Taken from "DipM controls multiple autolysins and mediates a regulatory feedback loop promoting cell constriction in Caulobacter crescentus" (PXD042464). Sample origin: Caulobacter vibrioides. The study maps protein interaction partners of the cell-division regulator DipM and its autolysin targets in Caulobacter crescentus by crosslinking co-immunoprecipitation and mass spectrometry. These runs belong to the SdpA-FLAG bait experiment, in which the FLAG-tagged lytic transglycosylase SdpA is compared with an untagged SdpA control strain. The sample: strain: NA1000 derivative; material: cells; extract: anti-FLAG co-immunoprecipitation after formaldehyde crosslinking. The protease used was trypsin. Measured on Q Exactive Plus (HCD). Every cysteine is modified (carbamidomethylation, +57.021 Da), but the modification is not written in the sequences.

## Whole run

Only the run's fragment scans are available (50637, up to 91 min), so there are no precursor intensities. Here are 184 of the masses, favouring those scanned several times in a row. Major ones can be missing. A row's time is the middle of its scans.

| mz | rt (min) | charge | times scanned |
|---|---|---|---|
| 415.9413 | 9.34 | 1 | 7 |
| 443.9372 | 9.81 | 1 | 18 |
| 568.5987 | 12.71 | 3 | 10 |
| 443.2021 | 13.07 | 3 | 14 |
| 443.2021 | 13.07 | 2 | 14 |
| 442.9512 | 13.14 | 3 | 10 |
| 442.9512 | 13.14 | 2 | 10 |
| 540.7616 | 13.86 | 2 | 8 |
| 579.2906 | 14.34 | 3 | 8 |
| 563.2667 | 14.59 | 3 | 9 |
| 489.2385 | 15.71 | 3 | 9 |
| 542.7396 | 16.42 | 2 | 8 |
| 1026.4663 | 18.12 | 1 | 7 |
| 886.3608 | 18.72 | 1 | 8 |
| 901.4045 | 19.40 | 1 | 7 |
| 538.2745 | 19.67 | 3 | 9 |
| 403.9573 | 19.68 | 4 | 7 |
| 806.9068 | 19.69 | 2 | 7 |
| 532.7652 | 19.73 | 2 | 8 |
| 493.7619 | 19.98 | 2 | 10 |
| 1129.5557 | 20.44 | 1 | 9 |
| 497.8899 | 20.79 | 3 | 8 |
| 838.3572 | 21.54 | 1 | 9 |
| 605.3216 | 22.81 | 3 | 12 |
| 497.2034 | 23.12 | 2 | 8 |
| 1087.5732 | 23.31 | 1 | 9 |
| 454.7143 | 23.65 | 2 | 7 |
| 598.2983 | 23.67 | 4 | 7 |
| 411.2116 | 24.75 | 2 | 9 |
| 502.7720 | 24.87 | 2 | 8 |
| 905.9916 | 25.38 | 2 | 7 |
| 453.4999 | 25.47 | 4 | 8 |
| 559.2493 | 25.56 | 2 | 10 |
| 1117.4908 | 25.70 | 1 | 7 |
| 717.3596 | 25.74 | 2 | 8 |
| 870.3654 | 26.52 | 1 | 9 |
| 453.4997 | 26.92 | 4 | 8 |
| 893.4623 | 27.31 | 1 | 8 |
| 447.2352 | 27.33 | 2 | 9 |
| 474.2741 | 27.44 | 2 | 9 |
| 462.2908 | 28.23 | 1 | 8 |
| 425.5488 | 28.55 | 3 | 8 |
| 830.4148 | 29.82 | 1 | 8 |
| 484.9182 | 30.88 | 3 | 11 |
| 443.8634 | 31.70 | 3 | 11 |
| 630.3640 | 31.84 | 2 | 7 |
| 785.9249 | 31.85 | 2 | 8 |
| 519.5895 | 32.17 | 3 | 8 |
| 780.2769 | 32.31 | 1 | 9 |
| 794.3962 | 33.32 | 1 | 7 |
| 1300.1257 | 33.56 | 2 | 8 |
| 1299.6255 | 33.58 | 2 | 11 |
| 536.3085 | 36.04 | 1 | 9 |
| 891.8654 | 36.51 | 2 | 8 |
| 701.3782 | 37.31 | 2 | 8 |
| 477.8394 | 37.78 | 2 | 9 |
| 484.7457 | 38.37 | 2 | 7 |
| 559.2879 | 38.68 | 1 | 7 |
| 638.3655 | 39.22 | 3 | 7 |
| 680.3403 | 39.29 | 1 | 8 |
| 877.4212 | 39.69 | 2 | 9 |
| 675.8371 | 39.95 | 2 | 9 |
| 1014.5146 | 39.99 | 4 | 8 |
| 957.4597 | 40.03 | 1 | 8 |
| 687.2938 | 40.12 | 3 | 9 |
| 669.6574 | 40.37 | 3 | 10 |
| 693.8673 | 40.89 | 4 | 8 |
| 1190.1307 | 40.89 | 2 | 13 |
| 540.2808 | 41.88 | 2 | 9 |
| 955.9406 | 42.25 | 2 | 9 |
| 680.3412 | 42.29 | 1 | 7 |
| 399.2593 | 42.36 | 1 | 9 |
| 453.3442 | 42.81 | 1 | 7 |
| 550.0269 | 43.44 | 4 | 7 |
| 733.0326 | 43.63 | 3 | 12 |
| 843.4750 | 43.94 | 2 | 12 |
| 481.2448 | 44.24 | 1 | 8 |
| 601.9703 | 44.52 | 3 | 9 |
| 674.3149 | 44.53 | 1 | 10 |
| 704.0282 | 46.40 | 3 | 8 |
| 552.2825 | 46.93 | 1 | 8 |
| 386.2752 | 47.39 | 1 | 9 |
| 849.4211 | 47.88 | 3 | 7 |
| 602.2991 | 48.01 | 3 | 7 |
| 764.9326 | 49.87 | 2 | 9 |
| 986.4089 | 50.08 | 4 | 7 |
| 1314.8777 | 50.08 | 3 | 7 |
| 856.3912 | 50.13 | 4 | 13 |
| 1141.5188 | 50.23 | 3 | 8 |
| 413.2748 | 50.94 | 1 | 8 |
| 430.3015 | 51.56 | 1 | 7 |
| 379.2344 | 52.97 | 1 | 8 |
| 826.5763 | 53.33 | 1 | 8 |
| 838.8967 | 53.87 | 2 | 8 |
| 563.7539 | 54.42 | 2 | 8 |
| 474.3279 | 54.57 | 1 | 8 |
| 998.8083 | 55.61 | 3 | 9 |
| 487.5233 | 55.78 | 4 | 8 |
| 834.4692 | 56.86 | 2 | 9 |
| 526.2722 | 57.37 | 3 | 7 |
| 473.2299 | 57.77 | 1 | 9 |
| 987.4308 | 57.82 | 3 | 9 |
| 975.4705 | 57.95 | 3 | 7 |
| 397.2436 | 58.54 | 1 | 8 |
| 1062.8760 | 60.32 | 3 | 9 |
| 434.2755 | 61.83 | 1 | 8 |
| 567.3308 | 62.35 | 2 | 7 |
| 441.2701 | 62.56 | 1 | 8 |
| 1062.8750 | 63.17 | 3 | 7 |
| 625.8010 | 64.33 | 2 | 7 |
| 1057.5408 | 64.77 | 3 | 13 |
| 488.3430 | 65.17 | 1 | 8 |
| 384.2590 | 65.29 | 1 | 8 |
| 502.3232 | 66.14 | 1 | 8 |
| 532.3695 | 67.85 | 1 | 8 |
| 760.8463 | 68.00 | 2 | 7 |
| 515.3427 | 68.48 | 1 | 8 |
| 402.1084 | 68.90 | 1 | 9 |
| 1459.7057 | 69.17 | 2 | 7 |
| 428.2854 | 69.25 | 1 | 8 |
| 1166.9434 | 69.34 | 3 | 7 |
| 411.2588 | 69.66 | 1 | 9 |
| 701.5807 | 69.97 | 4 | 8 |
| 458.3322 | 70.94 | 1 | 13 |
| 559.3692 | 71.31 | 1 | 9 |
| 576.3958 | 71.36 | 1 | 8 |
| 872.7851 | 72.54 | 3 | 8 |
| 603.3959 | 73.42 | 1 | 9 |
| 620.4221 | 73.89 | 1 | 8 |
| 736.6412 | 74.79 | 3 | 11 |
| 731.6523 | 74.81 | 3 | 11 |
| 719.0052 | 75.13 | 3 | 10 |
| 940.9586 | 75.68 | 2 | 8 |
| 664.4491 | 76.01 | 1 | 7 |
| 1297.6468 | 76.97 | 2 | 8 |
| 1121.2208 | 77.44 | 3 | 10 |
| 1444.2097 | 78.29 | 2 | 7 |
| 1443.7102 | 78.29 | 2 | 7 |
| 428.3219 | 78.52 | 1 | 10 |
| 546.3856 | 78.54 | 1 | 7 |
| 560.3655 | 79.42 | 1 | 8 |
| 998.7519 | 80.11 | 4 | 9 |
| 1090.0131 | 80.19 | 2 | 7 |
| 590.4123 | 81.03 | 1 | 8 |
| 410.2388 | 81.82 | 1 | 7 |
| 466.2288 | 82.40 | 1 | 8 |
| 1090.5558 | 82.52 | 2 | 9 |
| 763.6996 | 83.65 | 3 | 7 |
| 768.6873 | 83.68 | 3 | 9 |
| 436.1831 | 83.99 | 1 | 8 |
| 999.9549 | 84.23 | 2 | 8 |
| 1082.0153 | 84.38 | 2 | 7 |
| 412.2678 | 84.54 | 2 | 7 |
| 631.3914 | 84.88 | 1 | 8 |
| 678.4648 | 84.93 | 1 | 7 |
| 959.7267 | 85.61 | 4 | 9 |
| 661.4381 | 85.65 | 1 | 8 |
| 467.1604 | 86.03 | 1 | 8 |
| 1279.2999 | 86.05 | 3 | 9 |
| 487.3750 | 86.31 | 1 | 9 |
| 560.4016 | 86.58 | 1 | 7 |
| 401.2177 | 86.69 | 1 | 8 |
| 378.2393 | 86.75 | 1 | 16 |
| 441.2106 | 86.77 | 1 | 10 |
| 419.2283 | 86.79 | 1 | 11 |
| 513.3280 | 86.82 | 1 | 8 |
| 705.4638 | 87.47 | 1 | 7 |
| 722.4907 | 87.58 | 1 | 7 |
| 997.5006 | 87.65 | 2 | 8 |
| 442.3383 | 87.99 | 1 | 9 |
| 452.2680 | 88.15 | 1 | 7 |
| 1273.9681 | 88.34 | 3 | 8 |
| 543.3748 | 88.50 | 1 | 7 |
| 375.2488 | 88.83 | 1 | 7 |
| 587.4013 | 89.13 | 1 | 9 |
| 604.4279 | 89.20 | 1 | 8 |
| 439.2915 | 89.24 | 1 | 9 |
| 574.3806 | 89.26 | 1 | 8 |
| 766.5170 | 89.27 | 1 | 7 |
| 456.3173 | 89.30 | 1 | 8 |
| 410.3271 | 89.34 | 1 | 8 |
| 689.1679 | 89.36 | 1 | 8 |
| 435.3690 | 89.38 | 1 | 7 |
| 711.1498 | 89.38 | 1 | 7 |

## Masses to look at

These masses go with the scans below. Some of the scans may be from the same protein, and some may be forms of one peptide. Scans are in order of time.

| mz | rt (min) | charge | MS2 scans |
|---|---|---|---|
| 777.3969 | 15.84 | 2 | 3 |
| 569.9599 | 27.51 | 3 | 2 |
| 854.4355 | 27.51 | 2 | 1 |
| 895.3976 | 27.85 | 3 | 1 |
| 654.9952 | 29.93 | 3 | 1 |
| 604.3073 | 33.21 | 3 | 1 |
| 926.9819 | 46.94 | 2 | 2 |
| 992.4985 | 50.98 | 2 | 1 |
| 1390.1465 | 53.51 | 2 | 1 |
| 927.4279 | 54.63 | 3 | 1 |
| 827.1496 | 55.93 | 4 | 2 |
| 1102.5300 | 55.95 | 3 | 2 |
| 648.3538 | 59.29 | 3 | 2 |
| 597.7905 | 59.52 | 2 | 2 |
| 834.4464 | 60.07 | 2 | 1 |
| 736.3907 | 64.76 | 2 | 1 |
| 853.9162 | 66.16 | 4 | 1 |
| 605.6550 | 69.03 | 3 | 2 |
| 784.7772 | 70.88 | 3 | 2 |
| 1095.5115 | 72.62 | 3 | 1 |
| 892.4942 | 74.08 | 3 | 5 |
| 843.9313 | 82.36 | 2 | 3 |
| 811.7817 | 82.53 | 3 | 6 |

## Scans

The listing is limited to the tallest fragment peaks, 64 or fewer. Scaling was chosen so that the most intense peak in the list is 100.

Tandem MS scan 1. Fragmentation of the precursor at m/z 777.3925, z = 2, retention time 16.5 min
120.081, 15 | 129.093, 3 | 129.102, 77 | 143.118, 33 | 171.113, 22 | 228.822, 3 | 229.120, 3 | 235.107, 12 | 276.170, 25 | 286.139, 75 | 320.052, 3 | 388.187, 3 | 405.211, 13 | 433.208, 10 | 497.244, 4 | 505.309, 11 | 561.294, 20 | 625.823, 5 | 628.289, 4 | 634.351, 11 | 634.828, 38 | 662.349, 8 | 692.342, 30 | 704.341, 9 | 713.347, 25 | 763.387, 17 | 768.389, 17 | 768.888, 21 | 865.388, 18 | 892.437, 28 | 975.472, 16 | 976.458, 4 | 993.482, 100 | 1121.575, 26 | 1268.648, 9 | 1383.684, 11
Assignment: GIDFKTEEETTRK [99%]
From: Elongation factor G (fusA, B8H414)
Peak labels: [(120.08, "imm(F)"), (129.10, "y1-H2O"), (143.12, "a2"), (171.11, "b2"), (229.12, "internal ID"), (276.17, "internal FK"), (286.14, "b3"), (405.21, "a4"), (433.21, "b4"), (497.24, "y8++"), (505.31, "y4"), (625.82, "y10-H2O++"), (634.35, "y5"), (634.83, "y10++"), (662.35, "b6"), (692.34, "y11++"), (704.34, "b12++"), (763.39, "y6"), (768.39, "p-H2O++"), (768.89, "p-H2O++ isotope"), (892.44, "y7"), (975.47, "y8-H2O"), (976.46, "y8-NH3"), (993.48, "y8"), (1121.58, "y9"), (1268.65, "y10"), (1383.68, "y11")]

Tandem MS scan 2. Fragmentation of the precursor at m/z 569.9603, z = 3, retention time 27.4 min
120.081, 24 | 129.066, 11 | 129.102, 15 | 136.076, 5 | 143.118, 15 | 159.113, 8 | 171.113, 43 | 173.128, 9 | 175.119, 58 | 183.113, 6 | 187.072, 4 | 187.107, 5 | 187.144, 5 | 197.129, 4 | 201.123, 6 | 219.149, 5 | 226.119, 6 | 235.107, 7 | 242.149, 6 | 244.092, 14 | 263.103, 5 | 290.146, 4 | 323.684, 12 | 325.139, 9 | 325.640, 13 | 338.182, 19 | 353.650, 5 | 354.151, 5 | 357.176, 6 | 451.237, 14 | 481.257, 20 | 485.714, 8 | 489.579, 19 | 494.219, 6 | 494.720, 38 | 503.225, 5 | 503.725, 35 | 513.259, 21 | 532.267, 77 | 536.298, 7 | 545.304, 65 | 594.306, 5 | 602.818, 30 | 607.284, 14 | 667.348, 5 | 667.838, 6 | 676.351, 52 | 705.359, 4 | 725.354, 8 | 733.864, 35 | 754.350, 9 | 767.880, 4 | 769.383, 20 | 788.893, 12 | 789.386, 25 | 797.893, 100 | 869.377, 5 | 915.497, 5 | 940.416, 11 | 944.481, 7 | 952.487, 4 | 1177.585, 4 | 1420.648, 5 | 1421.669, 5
Assignment: IGADFDKSVESIRDR [99%]
From: Elongation factor G (fusA, B8H414)
Peak labels: [(120.08, "imm(F)"), (129.07, "internal GA"), (143.12, "a2"), (159.11, "internal SV-CO"), (171.11, "b2"), (175.12, "y1"), (187.07, "internal AD"), (187.11, "internal SV"), (235.11, "internal DF-CO"), (242.15, "b3"), (244.09, "internal GAD"), (263.10, "internal DF"), (290.15, "y2"), (323.68, "y5++"), (357.18, "b4"), (481.26, "y8++"), (489.58, "y12+++"), (513.26, "y13+++"), (532.27, "y14+++"), (536.30, "y9-H2O++"), (545.30, "y9++"), (594.31, "y10-NH3++"), (602.82, "y10++"), (667.35, "y11-H2O++"), (667.84, "y11-NH3++"), (676.35, "y11++"), (725.35, "y12-NH3++"), (733.86, "y12++"), (769.38, "y13++"), (788.89, "y14-H2O++"), (789.39, "y14-NH3++"), (797.89, "y14++"), (944.48, "y8-NH3")]
Another precursor seems to contribute: VTADFPGDYR (2+, m/z 570.77): b2 201.12, y2 338.18, y5 607.28, y6 754.35, y7 869.38, y8 940.42

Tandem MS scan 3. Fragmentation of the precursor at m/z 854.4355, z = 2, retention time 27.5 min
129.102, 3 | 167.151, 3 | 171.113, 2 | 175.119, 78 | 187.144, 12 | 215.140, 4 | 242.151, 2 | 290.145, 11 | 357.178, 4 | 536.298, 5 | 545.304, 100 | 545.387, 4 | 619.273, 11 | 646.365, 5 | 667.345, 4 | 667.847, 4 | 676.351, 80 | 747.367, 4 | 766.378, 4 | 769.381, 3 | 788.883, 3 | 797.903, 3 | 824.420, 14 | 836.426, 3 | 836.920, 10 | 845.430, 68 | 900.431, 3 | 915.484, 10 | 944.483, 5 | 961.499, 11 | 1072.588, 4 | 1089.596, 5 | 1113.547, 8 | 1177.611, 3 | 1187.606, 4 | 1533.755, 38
The same neutral mass as scan 2, at another charge and at about the same time. Shared peaks include that scan's b3, b4, y1, y2, y9++, y11++, y13++ and y14++.
Assignment: IGADFDKSVESIRDR [99%]
From: Elongation factor G (fusA, B8H414)
Peak labels: [(171.11, "b2"), (175.12, "y1"), (242.15, "b3"), (290.15, "y2"), (357.18, "b4"), (536.30, "y9-H2O++"), (545.30, "y9++"), (619.27, "b6"), (646.37, "y5"), (667.35, "y11-H2O++"), (667.85, "y11-NH3++"), (676.35, "y11++"), (747.37, "b7"), (769.38, "y13++"), (788.88, "y14-H2O++"), (797.90, "y14++"), (845.43, "p-H2O++"), (944.48, "y8-NH3"), (961.50, "y8"), (1072.59, "y9-NH3"), (1089.60, "y9"), (1187.61, "y10-NH3"), (1533.76, "b14")]

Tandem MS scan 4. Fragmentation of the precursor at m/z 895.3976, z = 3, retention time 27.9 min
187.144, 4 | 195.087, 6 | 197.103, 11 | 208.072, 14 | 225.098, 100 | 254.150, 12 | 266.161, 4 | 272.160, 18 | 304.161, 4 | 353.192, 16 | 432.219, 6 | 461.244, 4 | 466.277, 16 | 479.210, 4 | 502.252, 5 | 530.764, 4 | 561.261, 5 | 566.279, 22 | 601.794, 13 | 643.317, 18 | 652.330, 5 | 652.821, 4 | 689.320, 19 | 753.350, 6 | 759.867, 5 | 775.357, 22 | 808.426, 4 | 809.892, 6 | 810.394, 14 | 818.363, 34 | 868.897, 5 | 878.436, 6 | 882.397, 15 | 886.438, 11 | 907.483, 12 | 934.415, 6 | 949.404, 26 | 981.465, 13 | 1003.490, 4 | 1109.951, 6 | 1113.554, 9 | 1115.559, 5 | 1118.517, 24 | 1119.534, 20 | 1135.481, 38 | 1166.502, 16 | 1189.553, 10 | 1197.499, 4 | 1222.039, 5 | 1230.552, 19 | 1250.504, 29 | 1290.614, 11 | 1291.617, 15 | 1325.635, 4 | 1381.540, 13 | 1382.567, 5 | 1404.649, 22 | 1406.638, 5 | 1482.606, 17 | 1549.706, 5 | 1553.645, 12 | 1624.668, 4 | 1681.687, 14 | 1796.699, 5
Assignment: SHKIGEVHDGAATMDWMEQEQER [99%]
From: Elongation factor G (fusA, B8H414)
Peak labels: [(197.10, "a2"), (225.10, "b2"), (266.16, "internal HK"), (304.16, "y2"), (353.19, "b3"), (432.22, "y3"), (466.28, "b4"), (502.25, "b9++"), (530.76, "b10++"), (561.26, "y4"), (566.28, "b11++"), (601.79, "b12++"), (643.32, "b13-H2O++"), (652.33, "b6"), (689.32, "y5"), (775.36, "b15++"), (818.36, "y6"), (949.40, "y7"), (1003.49, "b9"), (1109.95, "y19++"), (1113.55, "b11-H2O"), (1135.48, "y8"), (1166.50, "y20++"), (1222.04, "y21-NH3++"), (1230.55, "y21++"), (1250.50, "y9"), (1381.54, "y10"), (1482.61, "y11"), (1549.71, "b15"), (1553.65, "y12"), (1624.67, "y13"), (1681.69, "y14"), (1796.70, "y15")]
Another precursor seems to contribute: GITINTAHVEYETANR (2+, m/z 894.95): b3 272.16, y4 461.24, y6 753.35, b8 808.43, y7 882.40, y8 981.47, y9 1118.52, y10 1189.55, y12 1404.65

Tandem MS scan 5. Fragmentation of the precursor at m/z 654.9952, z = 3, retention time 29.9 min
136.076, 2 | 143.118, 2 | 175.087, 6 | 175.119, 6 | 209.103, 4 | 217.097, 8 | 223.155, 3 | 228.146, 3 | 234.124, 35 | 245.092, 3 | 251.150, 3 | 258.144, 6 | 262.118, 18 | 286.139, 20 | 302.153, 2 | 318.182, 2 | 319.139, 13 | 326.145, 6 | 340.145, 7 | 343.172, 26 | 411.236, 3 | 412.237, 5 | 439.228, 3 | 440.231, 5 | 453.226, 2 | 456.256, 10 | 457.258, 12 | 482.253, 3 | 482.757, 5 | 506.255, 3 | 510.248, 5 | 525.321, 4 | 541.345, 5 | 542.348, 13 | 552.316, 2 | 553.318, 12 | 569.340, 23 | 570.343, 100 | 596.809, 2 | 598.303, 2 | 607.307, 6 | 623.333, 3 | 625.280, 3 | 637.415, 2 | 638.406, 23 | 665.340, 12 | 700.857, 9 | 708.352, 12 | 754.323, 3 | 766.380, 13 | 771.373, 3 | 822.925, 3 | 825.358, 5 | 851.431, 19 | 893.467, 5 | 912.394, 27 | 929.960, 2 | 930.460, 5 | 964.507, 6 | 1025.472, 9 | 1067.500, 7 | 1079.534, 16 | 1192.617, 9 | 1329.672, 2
Assignment: NFGIMAHIDAGKTTTTER [99%]
From: Elongation factor G (fusA, B8H414)
Peak labels: [(175.12, "y1"), (234.12, "a2"), (245.09, "b2-NH3"), (262.12, "b2"), (302.15, "internal GIM"), (318.18, "internal FGI"), (319.14, "b3"), (340.15, "internal MAH"), (453.23, "internal IMAH"), (482.76, "y9++"), (506.26, "y4"), (596.81, "y11++"), (607.31, "y5"), (665.34, "y12++"), (700.86, "y13++"), (708.35, "y6"), (766.38, "y14++"), (822.93, "y15++"), (851.43, "y16++"), (893.47, "y8"), (964.51, "y9"), (1079.53, "y10"), (1192.62, "y11"), (1329.67, "y12")]

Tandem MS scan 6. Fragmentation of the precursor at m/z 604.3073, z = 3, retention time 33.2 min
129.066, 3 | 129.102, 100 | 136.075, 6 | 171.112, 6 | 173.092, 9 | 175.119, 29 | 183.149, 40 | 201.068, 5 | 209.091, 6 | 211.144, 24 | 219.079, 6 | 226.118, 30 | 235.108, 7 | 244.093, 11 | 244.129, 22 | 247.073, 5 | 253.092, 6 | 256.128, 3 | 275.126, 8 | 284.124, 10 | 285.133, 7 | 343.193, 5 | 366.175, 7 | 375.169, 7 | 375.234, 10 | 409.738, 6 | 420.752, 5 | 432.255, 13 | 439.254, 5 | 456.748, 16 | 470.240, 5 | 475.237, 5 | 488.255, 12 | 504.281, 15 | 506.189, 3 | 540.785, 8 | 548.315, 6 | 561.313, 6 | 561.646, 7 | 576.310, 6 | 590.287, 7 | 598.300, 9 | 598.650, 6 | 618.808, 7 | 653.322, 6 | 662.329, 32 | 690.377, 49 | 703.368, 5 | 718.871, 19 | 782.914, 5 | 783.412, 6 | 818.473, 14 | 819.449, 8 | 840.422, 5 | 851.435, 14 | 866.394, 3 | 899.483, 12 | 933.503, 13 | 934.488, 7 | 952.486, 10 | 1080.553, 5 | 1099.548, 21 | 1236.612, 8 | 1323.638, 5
Assignment: MDKIGADFDKSVESIR [99%]
From: Elongation factor G (fusA, B8H414)
Peak labels: [(175.12, "y1"), (219.08, "a2"), (244.09, "internal GAD"), (244.13, "y4-NH3++"), (247.07, "b2"), (366.18, "b7++"), (375.17, "b3"), (375.23, "y3"), (409.74, "y7++"), (470.24, "b4-H2O"), (488.26, "b4"), (504.28, "y4"), (540.79, "y9++"), (598.30, "y10++"), (653.32, "y12-H2O++"), (662.33, "y12++"), (690.38, "y6"), (718.87, "y13++"), (782.91, "y14++"), (783.41, "y14++ isotope"), (818.47, "y7"), (840.42, "y15++"), (933.50, "y8"), (1080.55, "y9"), (1323.64, "y12")]

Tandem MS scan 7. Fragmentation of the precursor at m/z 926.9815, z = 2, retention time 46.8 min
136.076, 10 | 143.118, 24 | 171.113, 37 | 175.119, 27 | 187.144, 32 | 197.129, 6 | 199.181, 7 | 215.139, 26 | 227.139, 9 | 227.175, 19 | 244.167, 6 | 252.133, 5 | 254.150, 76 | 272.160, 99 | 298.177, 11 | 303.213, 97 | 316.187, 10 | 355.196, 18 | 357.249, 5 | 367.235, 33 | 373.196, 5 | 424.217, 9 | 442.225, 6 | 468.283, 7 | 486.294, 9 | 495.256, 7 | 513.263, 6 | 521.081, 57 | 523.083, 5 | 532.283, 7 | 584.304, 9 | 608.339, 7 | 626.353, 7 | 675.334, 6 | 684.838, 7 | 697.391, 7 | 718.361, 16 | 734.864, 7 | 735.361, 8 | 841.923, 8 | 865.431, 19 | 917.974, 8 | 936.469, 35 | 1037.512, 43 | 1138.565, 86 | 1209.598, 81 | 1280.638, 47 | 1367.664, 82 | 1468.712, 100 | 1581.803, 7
Assignment: GITITSAATTAFWNDKR [99%]
From: Elongation factor G (fusA, B8H414)
Peak labels: [(143.12, "a2"), (171.11, "b2"), (175.12, "y1"), (187.14, "internal IT-CO"), (197.13, "internal IT-H2O"), (215.14, "internal IT"), (244.17, "a3"), (254.15, "b3-H2O"), (272.16, "b3"), (298.18, "internal TIT-H2O"), (303.21, "y2"), (316.19, "internal TIT"), (367.24, "b4-H2O"), (468.28, "b5-H2O"), (486.29, "b5"), (532.28, "y4"), (626.35, "b7-H2O"), (675.33, "y12-H2O++"), (697.39, "b8-H2O"), (718.36, "y5"), (734.86, "y13++"), (735.36, "y13++ isotope"), (841.92, "y15++"), (865.43, "y6"), (917.97, "p-H2O++"), (936.47, "y7"), (1037.51, "y8"), (1138.57, "y9"), (1209.60, "y10"), (1280.64, "y11"), (1367.66, "y12"), (1468.71, "y13"), (1581.80, "y14")]

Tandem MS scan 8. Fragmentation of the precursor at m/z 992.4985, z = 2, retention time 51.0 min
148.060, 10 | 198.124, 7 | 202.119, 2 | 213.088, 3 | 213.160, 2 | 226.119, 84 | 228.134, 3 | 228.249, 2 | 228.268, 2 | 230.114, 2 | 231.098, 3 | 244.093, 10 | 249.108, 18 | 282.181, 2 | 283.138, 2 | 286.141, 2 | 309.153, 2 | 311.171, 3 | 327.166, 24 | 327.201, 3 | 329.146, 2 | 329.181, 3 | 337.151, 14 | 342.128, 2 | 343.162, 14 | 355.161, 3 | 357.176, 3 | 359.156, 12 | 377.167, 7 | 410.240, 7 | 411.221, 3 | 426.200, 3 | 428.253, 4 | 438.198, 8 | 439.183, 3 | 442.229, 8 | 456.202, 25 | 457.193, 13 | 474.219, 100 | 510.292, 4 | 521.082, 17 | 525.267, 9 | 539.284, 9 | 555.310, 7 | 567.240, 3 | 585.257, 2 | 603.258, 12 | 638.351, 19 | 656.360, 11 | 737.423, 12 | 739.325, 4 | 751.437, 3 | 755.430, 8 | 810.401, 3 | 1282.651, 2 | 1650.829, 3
Assignment: VLDGAVTVLDGNAGVEPQTE [99%]
From: Elongation factor G (fusA, B8H414)
Peak labels: [(148.06, "y1"), (198.12, "internal PQ-CO"), (202.12, "internal QT-CO"), (213.16, "b2"), (226.12, "internal PQ"), (228.13, "internal GAV"), (230.11, "internal QT"), (231.10, "y2-H2O"), (244.09, "internal DGA"), (249.11, "y2"), (286.14, "internal LDG"), (309.15, "internal PQT-H2O"), (327.17, "internal PQT"), (329.18, "internal GAVT"), (337.15, "internal EPQ-H2O"), (343.16, "internal DGAV"), (355.16, "internal EPQ"), (357.18, "internal LDGA"), (359.16, "y3-H2O"), (377.17, "y3"), (457.19, "y4-NH3"), (474.22, "y4"), (555.31, "b6"), (585.26, "y5-H2O"), (603.26, "y5"), (638.35, "b7-H2O"), (656.36, "b7"), (737.42, "b8-H2O"), (755.43, "b8")]

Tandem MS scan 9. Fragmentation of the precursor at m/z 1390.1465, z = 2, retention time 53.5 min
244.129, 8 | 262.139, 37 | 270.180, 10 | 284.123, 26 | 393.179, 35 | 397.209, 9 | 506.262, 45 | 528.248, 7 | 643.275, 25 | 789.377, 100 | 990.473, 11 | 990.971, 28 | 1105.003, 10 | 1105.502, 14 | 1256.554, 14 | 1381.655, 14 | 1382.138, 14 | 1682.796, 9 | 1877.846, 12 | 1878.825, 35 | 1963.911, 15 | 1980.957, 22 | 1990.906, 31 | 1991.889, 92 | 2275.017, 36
Assignment: AVVWDNDGLGASYRDEEIPADLMDK [90%]
From: Elongation factor G (fusA, B8H414)
Peak labels: [(244.13, "y2-H2O"), (262.14, "y2"), (270.18, "b3"), (284.12, "internal PAD"), (393.18, "y3"), (397.21, "internal IPAD"), (506.26, "y4"), (528.25, "internal PADLM"), (643.28, "internal PADLMD"), (789.38, "y7"), (990.47, "y18++"), (1105.00, "y20++"), (1105.50, "y20++ isotope"), (1990.91, "b18")]

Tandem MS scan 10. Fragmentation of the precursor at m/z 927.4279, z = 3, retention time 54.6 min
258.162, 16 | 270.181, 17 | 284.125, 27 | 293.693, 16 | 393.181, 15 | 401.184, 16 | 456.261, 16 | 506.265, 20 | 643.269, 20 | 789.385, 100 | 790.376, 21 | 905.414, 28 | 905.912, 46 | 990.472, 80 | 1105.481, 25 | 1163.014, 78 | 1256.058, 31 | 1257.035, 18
Against scan 9, the neutral mass is about 0.98 Da heavier. The peaks in common include scan 9's b3, y3, y4, y7 and y18++.
Assignment: AVVWDN[Deamidated]DGLGASYRDEEIPADLMDK [80%]
From: Elongation factor G (fusA, B8H414), if the peptide is right
Peak labels: [(270.18, "b3"), (284.13, "internal PAD"), (393.18, "y3"), (401.18, "internal VWD"), (456.26, "b4"), (506.27, "y4"), (789.39, "y7"), (905.41, "y16++"), (905.91, "y16++ isotope"), (990.47, "y18++"), (1163.01, "y21++"), (1256.06, "y22++")]

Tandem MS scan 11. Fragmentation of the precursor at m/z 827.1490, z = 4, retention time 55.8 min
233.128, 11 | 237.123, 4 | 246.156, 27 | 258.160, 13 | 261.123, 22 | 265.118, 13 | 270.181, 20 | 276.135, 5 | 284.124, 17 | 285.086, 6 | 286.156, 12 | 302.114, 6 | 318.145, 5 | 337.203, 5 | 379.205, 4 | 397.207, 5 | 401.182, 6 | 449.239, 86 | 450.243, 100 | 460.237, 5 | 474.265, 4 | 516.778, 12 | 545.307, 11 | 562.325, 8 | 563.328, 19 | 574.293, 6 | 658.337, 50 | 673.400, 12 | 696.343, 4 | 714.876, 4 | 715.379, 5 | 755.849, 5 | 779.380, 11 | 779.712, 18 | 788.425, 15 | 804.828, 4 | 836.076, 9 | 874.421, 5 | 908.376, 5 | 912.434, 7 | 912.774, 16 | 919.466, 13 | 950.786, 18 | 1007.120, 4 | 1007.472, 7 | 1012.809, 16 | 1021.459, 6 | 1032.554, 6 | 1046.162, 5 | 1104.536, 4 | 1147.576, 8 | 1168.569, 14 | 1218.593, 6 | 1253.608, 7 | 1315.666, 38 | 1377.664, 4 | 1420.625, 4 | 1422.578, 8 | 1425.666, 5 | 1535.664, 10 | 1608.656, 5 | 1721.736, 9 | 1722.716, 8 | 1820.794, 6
Relative to scan 9, the neutral mass is about 526.29 Da heavier. Shared peaks include that scan's b3. Moved by the same mass, divided by the ion's charge: that scan's y2 to 788.43 (y7 here), y3 to 919.47 (y8 here), y4 to 1032.55 (y9 here), y7 to 1315.67 (y12 here), y18++ to 1253.61 (y23++ here).
Assignment: AVVWDNDGLGASYRDEEIPADLMDKAVEAR [99%]
From: Elongation factor G (fusA, B8H414)
Peak labels: [(246.16, "y2"), (258.16, "internal VW-CO"), (270.18, "b3"), (284.12, "internal PAD"), (286.16, "internal VW"), (302.11, "internal WD"), (337.20, "y6++"), (397.21, "internal IPAD"), (401.18, "internal VWD"), (460.24, "y8++"), (474.27, "y4"), (516.78, "y9++"), (545.31, "y5"), (574.29, "y10++"), (658.34, "y12++"), (673.40, "y6"), (714.88, "y13++"), (715.38, "y13++ isotope"), (779.38, "y21+++"), (779.71, "y21+++ isotope"), (788.43, "y7"), (836.08, "y23+++"), (874.42, "y24+++"), (912.43, "y25+++"), (912.77, "y25+++ isotope"), (919.47, "y8"), (950.79, "y26+++"), (1012.81, "y27+++"), (1032.55, "y9"), (1104.54, "y19++"), (1147.58, "y10"), (1168.57, "y21++"), (1253.61, "y23++"), (1315.67, "y12"), (1425.67, "y26++")]

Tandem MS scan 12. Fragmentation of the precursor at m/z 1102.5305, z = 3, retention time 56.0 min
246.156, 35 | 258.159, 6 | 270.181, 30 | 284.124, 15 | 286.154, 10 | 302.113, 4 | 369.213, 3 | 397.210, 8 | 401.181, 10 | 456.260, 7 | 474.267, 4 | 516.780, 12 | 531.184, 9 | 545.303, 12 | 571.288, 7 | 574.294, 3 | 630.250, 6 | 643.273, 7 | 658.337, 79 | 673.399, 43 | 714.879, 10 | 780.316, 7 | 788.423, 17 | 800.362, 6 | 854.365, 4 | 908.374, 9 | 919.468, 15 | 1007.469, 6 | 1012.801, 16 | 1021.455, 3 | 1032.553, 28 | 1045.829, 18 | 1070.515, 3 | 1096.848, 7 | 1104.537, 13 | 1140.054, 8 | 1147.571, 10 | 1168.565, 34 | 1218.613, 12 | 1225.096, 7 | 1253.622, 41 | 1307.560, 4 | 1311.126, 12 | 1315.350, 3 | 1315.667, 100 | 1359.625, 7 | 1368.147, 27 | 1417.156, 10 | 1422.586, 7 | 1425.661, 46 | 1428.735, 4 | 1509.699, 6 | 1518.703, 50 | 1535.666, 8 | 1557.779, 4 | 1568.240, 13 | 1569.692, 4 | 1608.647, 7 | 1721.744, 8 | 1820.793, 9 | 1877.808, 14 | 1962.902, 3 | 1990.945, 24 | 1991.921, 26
The same neutral mass as scan 11, at another charge and at about the same time. The peaks in common include that scan's y12, y12++, y13++, y19++, y21++, y23++, y26++ and y27+++.
Assignment: AVVWDNDGLGASYRDEEIPADLMDKAVEAR [99%]
From: Elongation factor G (fusA, B8H414)
Peak labels: [(246.16, "y2"), (258.16, "internal VW-CO"), (270.18, "b3"), (284.12, "internal PAD"), (286.15, "internal VW"), (302.11, "internal WD"), (397.21, "internal IPAD"), (401.18, "internal VWD"), (456.26, "b4"), (474.27, "y4"), (516.78, "y9++"), (531.18, "internal WDND"), (545.30, "y5"), (571.29, "b5"), (574.29, "y10++"), (643.27, "internal PADLMD"), (658.34, "y12++"), (673.40, "y6"), (714.88, "y13++"), (788.42, "y7"), (800.36, "b7"), (919.47, "y8"), (1012.80, "y27+++"), (1032.55, "y9"), (1045.83, "y28+++"), (1096.85, "p-NH3+++"), (1104.54, "y19++"), (1140.05, "y20++"), (1147.57, "y10"), (1168.57, "y21++"), (1218.61, "y11"), (1225.10, "y22++"), (1253.62, "y23++"), (1311.13, "y24++"), (1315.67, "y12"), (1359.63, "y25-NH3++"), (1368.15, "y25++"), (1417.16, "y26-NH3++"), (1425.66, "y26++"), (1428.74, "y13"), (1509.70, "y27-H2O++"), (1518.70, "y27++"), (1557.78, "y14"), (1568.24, "y28++"), (1877.81, "b17")]

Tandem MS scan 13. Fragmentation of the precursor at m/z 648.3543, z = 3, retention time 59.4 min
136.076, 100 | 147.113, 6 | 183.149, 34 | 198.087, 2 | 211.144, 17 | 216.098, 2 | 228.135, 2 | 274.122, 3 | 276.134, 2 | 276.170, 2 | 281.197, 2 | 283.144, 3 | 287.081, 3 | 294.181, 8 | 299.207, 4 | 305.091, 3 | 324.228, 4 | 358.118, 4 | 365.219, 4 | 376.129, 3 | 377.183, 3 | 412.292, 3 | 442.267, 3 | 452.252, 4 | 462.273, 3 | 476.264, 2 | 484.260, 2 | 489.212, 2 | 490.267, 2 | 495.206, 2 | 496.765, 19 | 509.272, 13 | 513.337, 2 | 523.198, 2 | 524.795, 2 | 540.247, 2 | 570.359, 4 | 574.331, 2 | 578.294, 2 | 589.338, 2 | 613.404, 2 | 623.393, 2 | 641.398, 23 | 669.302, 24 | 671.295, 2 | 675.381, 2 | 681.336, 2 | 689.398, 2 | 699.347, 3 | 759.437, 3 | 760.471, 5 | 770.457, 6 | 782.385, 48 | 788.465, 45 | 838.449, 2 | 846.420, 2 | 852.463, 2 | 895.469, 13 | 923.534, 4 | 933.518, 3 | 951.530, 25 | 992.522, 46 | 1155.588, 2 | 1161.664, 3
Assignment: KAVLTGAFYPILCGSAFK [99%]
From: Elongation factor G (fusA, B8H414)
Peak labels: [(136.08, "imm(Y)"), (147.11, "y1"), (183.15, "internal PI-CO"), (198.09, "internal GSA-H2O"), (211.14, "internal PI"), (216.10, "internal GSA"), (274.12, "internal LC"), (276.13, "internal GAF"), (276.17, "y2-H2O"), (281.20, "b3-H2O"), (287.08, "internal CGS-H2O"), (294.18, "y2"), (299.21, "b3"), (305.09, "internal CGS"), (324.23, "internal PIL"), (365.22, "y3"), (376.13, "internal CGSA"), (377.18, "internal TGAF"), (412.29, "b4"), (452.25, "y4"), (476.26, "b9++"), (484.26, "internal PILC"), (496.77, "y9++"), (509.27, "y5"), (513.34, "b5"), (524.80, "b10++"), (570.36, "b6"), (578.29, "y10++"), (613.40, "a7"), (623.39, "b7-H2O"), (641.40, "b7"), (669.30, "y6"), (760.47, "a8"), (770.46, "b8-H2O"), (782.39, "y7"), (788.47, "b8"), (895.47, "y8"), (923.53, "a9"), (933.52, "b9-H2O"), (951.53, "b9"), (992.52, "y9"), (1155.59, "y10"), (1161.66, "b11")]

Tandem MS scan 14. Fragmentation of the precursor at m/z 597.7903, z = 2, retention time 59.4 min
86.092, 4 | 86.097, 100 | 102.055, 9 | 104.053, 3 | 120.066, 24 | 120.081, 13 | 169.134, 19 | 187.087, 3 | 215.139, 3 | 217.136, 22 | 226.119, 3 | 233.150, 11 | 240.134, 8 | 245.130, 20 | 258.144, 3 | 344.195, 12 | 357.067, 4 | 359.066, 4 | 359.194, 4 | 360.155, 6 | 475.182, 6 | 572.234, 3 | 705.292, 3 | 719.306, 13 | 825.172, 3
Assignment: IMDDPFVGSLT [99%]
From: Elongation factor G (fusA, B8H414)
Peak labels: [(86.10, "imm(L/I)"), (102.06, "y1-H2O"), (104.05, "imm(M)"), (120.07, "y1"), (120.08, "imm(F)"), (215.14, "y2-H2O"), (217.14, "a2"), (233.15, "y2"), (240.13, "internal GSL-H2O"), (245.13, "b2"), (258.14, "internal GSL"), (344.20, "internal PFV"), (359.19, "y4-H2O"), (360.16, "b3"), (475.18, "b4"), (572.23, "b5"), (719.31, "b6")]

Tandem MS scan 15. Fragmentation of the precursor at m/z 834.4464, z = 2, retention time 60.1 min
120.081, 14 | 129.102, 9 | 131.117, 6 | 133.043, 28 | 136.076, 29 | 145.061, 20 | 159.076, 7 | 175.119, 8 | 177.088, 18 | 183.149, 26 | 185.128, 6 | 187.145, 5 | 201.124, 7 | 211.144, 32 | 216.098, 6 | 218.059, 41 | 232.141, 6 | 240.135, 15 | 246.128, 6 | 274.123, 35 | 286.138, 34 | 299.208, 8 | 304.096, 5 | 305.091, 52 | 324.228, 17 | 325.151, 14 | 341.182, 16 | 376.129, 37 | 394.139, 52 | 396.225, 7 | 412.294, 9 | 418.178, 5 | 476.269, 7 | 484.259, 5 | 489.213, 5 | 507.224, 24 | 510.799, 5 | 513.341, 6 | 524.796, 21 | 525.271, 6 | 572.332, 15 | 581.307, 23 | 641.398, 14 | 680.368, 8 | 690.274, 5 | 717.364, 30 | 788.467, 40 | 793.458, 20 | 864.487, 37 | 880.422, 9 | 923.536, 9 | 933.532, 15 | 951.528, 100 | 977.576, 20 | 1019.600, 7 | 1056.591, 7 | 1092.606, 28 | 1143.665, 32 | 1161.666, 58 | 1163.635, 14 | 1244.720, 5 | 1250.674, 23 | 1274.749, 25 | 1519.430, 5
Relative to scan 13, the neutral mass is about 275.16 Da lighter. Recurring here: scan 13's b4, b5, b7, b8, b9, b9++, b10++ and b11. Shifted by that mass: scan 13's y4 to 177.09 (y2 here), y6 to 394.14 (y4 here), y7 to 507.22 (y5 here), y9 to 717.36 (y7 here), y10 to 880.42 (y8 here).
Assignment: KAVLTGAFYPILCGSA [99%]
From: Elongation factor G (fusA, B8H414)
Peak labels: [(120.08, "imm(F)"), (133.04, "imm(C(cam))"), (136.08, "imm(Y)"), (145.06, "internal GS"), (159.08, "y2-H2O"), (177.09, "y2"), (183.15, "internal PI-CO"), (211.14, "internal PI"), (216.10, "y3-H2O"), (218.06, "internal CG"), (246.13, "internal LC-CO"), (274.12, "internal LC"), (299.21, "b3"), (305.09, "internal CGS"), (324.23, "internal PIL"), (376.13, "y4-H2O"), (394.14, "y4"), (412.29, "b4"), (418.18, "internal LCGS"), (476.27, "b9++"), (484.26, "internal PILC"), (489.21, "y5-H2O"), (507.22, "y5"), (513.34, "b5"), (524.80, "b10++"), (572.33, "b11-H2O++"), (641.40, "b7"), (717.36, "y7"), (788.47, "b8"), (880.42, "y8"), (923.54, "a9"), (951.53, "b9"), (1143.67, "b11-H2O"), (1161.67, "b11"), (1274.75, "b12")]

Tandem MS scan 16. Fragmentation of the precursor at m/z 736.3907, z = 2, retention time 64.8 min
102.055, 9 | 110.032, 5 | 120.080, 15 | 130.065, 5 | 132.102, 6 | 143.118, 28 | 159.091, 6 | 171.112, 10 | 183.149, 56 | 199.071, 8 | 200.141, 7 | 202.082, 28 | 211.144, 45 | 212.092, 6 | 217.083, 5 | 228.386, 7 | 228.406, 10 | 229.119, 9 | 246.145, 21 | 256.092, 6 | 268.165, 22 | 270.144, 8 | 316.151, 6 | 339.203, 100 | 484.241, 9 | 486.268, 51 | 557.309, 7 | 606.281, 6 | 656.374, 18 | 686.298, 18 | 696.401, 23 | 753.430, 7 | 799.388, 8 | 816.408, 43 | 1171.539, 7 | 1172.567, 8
Assignment: AVPIQFPIGSESNL [99%]
From: Elongation factor G (fusA, B8H414)
Peak labels: [(102.06, "imm(E)"), (120.08, "imm(F)"), (132.10, "y1"), (143.12, "a2"), (171.11, "b2"), (229.12, "y2-NH3"), (246.15, "y2"), (268.17, "b3"), (316.15, "y3-NH3"), (339.20, "internal PIQ"), (484.24, "internal PIGSE"), (486.27, "internal PIQF"), (656.37, "b6"), (753.43, "b7"), (799.39, "y8-NH3"), (816.41, "y8")]

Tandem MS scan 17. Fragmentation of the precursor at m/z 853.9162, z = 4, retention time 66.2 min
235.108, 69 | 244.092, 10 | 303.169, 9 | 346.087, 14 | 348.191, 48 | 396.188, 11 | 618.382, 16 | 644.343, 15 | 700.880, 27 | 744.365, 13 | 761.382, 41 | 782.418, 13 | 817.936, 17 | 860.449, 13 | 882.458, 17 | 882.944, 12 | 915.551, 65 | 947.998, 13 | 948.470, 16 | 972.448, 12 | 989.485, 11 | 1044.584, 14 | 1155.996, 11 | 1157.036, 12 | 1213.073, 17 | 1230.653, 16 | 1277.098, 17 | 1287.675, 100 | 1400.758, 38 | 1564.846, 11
Assignment: AYLVENAVELDDDAMEAYLGGEEPSIETIKK [90%]
From: Elongation factor G (fusA, B8H414)
Peak labels: [(235.11, "b2"), (244.09, "internal EN"), (346.09, "internal DDD"), (348.19, "b3"), (618.38, "y5"), (644.34, "y12++"), (700.88, "y13++"), (744.37, "b7-NH3"), (761.38, "b7"), (782.42, "y14++"), (817.94, "y15++"), (860.45, "b8"), (882.46, "y16++"), (915.55, "y8"), (989.49, "b9"), (1044.58, "y9"), (1230.65, "y11"), (1277.10, "y23++"), (1287.68, "y12"), (1400.76, "y13")]

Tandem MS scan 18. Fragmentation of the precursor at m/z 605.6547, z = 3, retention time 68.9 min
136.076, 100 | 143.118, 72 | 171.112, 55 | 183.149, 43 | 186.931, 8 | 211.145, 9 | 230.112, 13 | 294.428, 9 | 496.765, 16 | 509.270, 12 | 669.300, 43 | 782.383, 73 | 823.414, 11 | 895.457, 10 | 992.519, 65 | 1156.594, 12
Relative to scan 13, this peptide measures about 128.10 Da lighter. Shared peaks include that scan's y5, y6, y7, y9 and y9++. Shifted by that mass: that scan's b3 to 171.11 (b2 here).
Assignment: AVLTGAFYPILCGSAFK [90%]
From: Elongation factor G (fusA, B8H414)
Peak labels: [(136.08, "imm(Y)"), (143.12, "a2"), (171.11, "b2"), (183.15, "internal PI-CO"), (211.15, "internal PI"), (230.11, "internal TGA"), (496.77, "y9++"), (509.27, "y5"), (669.30, "y6"), (782.38, "y7"), (992.52, "y9")]

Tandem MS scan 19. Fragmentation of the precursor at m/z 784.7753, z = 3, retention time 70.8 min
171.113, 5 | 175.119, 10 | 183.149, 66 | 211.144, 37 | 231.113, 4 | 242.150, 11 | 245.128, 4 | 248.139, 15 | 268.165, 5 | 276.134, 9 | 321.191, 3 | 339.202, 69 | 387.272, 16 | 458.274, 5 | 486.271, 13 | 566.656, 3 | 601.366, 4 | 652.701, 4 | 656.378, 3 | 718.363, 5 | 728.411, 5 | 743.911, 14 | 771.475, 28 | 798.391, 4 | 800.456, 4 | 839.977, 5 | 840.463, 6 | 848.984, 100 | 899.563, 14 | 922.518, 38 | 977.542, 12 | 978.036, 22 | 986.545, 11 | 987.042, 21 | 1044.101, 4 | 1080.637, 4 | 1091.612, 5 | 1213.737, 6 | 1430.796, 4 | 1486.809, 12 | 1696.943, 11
Compared with scan 16, this peptide measures about 880.54 Da heavier. The peaks in common include that scan's b2, b3 and b6. Shifted by that mass: scan 16's y8 to 1696.94 (y16 here).
Assignment: AVPIQFPIGSESNLKGLVDLVR [90%]
From: Elongation factor G (fusA, B8H414)
Peak labels: [(171.11, "b2"), (175.12, "y1"), (183.15, "internal PI-CO"), (211.14, "internal PI"), (242.15, "internal IQ"), (245.13, "internal FP"), (248.14, "internal QF-CO"), (268.17, "b3"), (276.13, "internal QF"), (339.20, "internal PIQ"), (387.27, "y3"), (486.27, "internal PIQF"), (601.37, "y5"), (656.38, "b6"), (743.91, "y14++"), (771.48, "y7"), (800.46, "y15++"), (839.98, "y16-H2O++"), (840.46, "y16-NH3++"), (848.98, "y16++"), (899.56, "y8"), (922.52, "y17++"), (977.54, "y18-H2O++"), (978.04, "y18-NH3++"), (986.55, "y18++"), (987.04, "y18++ isotope"), (1091.61, "y20++"), (1213.74, "y11"), (1486.81, "y14"), (1696.94, "y16")]

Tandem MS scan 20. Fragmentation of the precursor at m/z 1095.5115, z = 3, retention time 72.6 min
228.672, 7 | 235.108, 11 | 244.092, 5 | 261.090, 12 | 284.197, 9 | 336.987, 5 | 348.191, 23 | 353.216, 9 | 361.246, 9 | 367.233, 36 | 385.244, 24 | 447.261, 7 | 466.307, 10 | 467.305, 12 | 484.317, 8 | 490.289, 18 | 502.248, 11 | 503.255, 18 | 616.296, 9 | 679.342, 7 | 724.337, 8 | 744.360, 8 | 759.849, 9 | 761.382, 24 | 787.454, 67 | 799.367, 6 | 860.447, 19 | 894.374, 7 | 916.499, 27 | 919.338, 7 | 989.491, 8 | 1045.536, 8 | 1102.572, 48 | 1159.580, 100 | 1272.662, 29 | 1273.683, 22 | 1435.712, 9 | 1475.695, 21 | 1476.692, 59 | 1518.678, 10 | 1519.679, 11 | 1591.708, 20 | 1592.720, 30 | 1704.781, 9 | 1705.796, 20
Relative to scan 17, the neutral mass is about 128.12 Da lighter. The peaks in common include scan 17's b2, b3, b7, b8 and b9. Moved by the same mass: scan 17's y13 to 1272.66 (y12 here).
Assignment: AYLVENAVELDDDAMEAYLGGEEPSIETIK [90%]
From: Elongation factor G (fusA, B8H414)
Peak labels: [(235.11, "b2"), (244.09, "internal EN"), (261.09, "internal ME"), (348.19, "b3"), (361.25, "y3"), (447.26, "b4"), (490.29, "y4"), (744.36, "b7-NH3"), (761.38, "b7"), (787.45, "y7"), (860.45, "b8"), (916.50, "y8"), (989.49, "b9"), (1045.54, "y9"), (1102.57, "b10"), (1159.58, "y11"), (1272.66, "y12"), (1435.71, "y13"), (1518.68, "b14"), (1519.68, "b14 isotope")]

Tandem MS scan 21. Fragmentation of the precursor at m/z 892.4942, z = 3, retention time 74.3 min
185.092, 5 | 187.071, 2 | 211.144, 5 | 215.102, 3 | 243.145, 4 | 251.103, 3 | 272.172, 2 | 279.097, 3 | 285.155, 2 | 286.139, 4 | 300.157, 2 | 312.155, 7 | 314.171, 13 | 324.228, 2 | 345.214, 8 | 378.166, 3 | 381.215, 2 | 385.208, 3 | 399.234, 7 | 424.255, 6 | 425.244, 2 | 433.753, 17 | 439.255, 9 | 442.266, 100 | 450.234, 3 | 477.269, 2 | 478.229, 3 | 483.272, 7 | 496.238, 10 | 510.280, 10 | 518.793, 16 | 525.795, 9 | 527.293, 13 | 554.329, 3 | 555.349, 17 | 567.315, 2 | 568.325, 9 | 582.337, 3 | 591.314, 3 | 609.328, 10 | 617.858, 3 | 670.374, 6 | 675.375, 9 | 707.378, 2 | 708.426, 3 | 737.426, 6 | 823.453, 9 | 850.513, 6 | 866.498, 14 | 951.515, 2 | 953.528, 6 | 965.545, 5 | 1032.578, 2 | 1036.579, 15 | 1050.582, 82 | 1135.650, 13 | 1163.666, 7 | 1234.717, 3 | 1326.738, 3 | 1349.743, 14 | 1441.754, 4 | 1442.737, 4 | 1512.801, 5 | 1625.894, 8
Assignment: NKGVQPLLDAVVDYLPSPVDIPPTK [99%]
From: Elongation factor G (fusA, B8H414)
Peak labels: [(185.09, "internal PS"), (187.07, "internal DA"), (211.14, "internal PL"), (215.10, "internal VD"), (243.15, "b2"), (251.10, "internal DY-CO"), (272.17, "a3"), (279.10, "internal DY"), (285.16, "internal GVQ"), (286.14, "internal DAV"), (300.16, "internal LDA"), (312.16, "internal PVD"), (314.17, "internal VVD"), (324.23, "internal PLL"), (345.21, "y3"), (378.17, "internal VDY"), (381.22, "internal PSPV"), (385.21, "internal DAVV"), (399.23, "b4"), (424.26, "y4-H2O"), (425.24, "y4-NH3"), (433.75, "y8++"), (439.26, "internal PLLD"), (442.27, "y4"), (477.27, "y9++"), (483.27, "b9++"), (496.24, "internal PSPVD"), (510.28, "b10-NH3++"), (518.79, "b10++"), (525.80, "y10++"), (527.29, "b5"), (555.35, "y5"), (568.33, "b11++"), (582.34, "y11++"), (609.33, "internal PSPVDI"), (617.86, "b12++"), (670.37, "y6"), (675.38, "b13++"), (737.43, "b7"), (850.51, "b8"), (866.50, "y8"), (953.53, "y9"), (965.55, "b9"), (1032.58, "y10-H2O"), (1036.58, "b10"), (1050.58, "y10"), (1135.65, "b11"), (1163.67, "y11"), (1234.72, "b12"), (1326.74, "y12"), (1349.74, "b13"), (1441.75, "y13"), (1512.80, "b14"), (1625.89, "b15")]

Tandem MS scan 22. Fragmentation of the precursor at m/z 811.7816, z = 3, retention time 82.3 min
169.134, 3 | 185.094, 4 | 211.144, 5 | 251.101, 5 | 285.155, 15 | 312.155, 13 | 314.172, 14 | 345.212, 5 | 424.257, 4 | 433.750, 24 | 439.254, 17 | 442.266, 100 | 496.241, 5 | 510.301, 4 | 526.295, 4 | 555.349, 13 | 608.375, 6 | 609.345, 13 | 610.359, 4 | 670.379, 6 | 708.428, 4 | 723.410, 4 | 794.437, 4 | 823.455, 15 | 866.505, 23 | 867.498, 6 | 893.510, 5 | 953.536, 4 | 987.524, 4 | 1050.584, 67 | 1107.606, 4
Relative to scan 21, the neutral mass is about 242.14 Da lighter. Recurring here: that scan's y3, y4, y5, y6, y8, y8++, y9 and y10. Moved by the same mass: that scan's b5 to 285.16 (b3 here), b8 to 608.38 (b6 here), b9 to 723.41 (b7 here), b10 to 794.44 (b8 here), b11 to 893.51 (b9 here).
Assignment: GVQPLLDAVVDYLPSPVDIPPTK [99%]
From: Elongation factor G (fusA, B8H414)
Peak labels: [(185.09, "internal PS"), (211.14, "internal PL"), (285.16, "b3"), (312.16, "internal PVD"), (314.17, "internal VVD"), (345.21, "y3"), (424.26, "y4-H2O"), (433.75, "y8++"), (439.25, "internal PLLD"), (442.27, "y4"), (496.24, "internal PSPVD"), (555.35, "y5"), (608.38, "b6"), (670.38, "y6"), (723.41, "b7"), (794.44, "b8"), (866.51, "y8"), (893.51, "b9"), (953.54, "y9"), (1050.58, "y10"), (1107.61, "b11")]

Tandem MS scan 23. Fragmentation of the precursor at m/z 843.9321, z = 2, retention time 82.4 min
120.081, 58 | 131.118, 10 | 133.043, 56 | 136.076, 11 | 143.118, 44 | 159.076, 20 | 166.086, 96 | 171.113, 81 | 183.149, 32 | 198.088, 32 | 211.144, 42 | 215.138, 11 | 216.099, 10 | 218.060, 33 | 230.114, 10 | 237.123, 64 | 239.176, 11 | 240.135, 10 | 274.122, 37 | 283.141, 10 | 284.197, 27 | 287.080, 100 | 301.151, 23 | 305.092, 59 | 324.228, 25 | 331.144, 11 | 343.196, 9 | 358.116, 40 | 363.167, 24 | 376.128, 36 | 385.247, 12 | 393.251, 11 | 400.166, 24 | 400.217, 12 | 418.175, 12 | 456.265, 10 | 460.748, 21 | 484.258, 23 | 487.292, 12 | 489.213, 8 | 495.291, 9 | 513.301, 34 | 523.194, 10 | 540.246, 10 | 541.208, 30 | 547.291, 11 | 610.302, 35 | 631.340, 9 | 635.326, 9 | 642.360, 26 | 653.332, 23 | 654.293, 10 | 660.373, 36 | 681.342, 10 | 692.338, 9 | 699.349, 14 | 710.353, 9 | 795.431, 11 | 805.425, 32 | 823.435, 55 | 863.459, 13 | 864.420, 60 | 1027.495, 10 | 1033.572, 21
Compared with scan 18, the neutral mass is about 128.09 Da lighter. Recurring here: scan 18's b2. Shifted by that mass: scan 18's y6 to 541.21 (y5 here), y7 to 654.29 (y6 here).
Assignment: AVLTGAFYPILCGSAF [99%]
From: Elongation factor G (fusA, B8H414)
Peak labels: [(120.08, "imm(F)"), (133.04, "imm(C(cam))"), (136.08, "imm(Y)"), (143.12, "a2"), (159.08, "internal TG"), (166.09, "y1"), (171.11, "b2"), (183.15, "internal PI-CO"), (198.09, "internal GSA-H2O"), (211.14, "internal PI"), (215.14, "internal LT"), (216.10, "internal GSA"), (218.06, "internal CG"), (230.11, "internal TGA"), (237.12, "y2"), (274.12, "internal LC"), (284.20, "b3"), (287.08, "internal CGS-H2O"), (305.09, "internal CGS"), (324.23, "internal PIL"), (331.14, "internal LCG"), (343.20, "internal LTGA"), (363.17, "y4-H2O"), (376.13, "internal CGSA"), (385.25, "b4"), (418.18, "internal LCGS"), (484.26, "internal PILC"), (487.29, "internal YPIL"), (495.29, "b6-H2O"), (513.30, "b6"), (523.19, "y5-H2O"), (541.21, "y5"), (642.36, "b7-H2O"), (654.29, "y6"), (660.37, "b7"), (805.43, "b8-H2O"), (823.44, "b8"), (1027.50, "y9"), (1033.57, "b10")]

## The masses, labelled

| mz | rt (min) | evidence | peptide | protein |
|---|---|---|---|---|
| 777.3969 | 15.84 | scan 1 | GIDFKTEEETTRK | fusA |
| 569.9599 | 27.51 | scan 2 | IGADFDKSVESIRDR | fusA |
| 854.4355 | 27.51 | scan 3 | IGADFDKSVESIRDR | fusA |
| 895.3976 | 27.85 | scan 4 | SHKIGEVHDGAATMDWMEQEQER | fusA |
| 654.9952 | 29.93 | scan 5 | NFGIMAHIDAGKTTTTER | fusA |
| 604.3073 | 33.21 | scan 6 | MDKIGADFDKSVESIR | fusA |
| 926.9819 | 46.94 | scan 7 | GITITSAATTAFWNDKR | fusA |
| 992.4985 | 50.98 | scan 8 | VLDGAVTVLDGNAGVEPQTE | fusA |
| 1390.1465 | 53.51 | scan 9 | AVVWDNDGLGASYRDEEIPADLMDK | fusA |
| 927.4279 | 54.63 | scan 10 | AVVWDN[Deamidated]DGLGASYRDEEIPADLMDK (uncertain) | fusA, if the peptide is right |
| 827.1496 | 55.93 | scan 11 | AVVWDNDGLGASYRDEEIPADLMDKAVEAR | fusA |
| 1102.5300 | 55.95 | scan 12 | AVVWDNDGLGASYRDEEIPADLMDKAVEAR | fusA |
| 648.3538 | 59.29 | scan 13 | KAVLTGAFYPILCGSAFK | fusA |
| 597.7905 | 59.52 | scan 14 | IMDDPFVGSLT | fusA |
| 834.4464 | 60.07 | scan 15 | KAVLTGAFYPILCGSA | fusA |
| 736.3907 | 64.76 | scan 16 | AVPIQFPIGSESNL | fusA |
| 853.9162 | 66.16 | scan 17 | AYLVENAVELDDDAMEAYLGGEEPSIETIKK | fusA |
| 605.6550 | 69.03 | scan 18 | AVLTGAFYPILCGSAFK | fusA |
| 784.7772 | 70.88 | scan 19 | AVPIQFPIGSESNLKGLVDLVR | fusA |
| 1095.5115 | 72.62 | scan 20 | AYLVENAVELDDDAMEAYLGGEEPSIETIK | fusA |
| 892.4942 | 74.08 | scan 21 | NKGVQPLLDAVVDYLPSPVDIPPTK | fusA |
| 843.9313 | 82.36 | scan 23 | AVLTGAFYPILCGSAF | fusA |
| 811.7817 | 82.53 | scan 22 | GVQPLLDAVVDYLPSPVDIPPTK | fusA |

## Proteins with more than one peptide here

- Scans 1, 2, 3, 4, 5, 6, 7, 8, 9, 11, 12, 13, 14, 15, 16, 17, 18, 19, 20, 21, 22 and 23: 20 peptides of Elongation factor G (fusA, B8H414). These scans cover residues 12-29, 37-76, 98-117, 137-154, 159-180, 183-243, 247-302 and 316-326 of its 692 residues. Scan 10 may belong here too.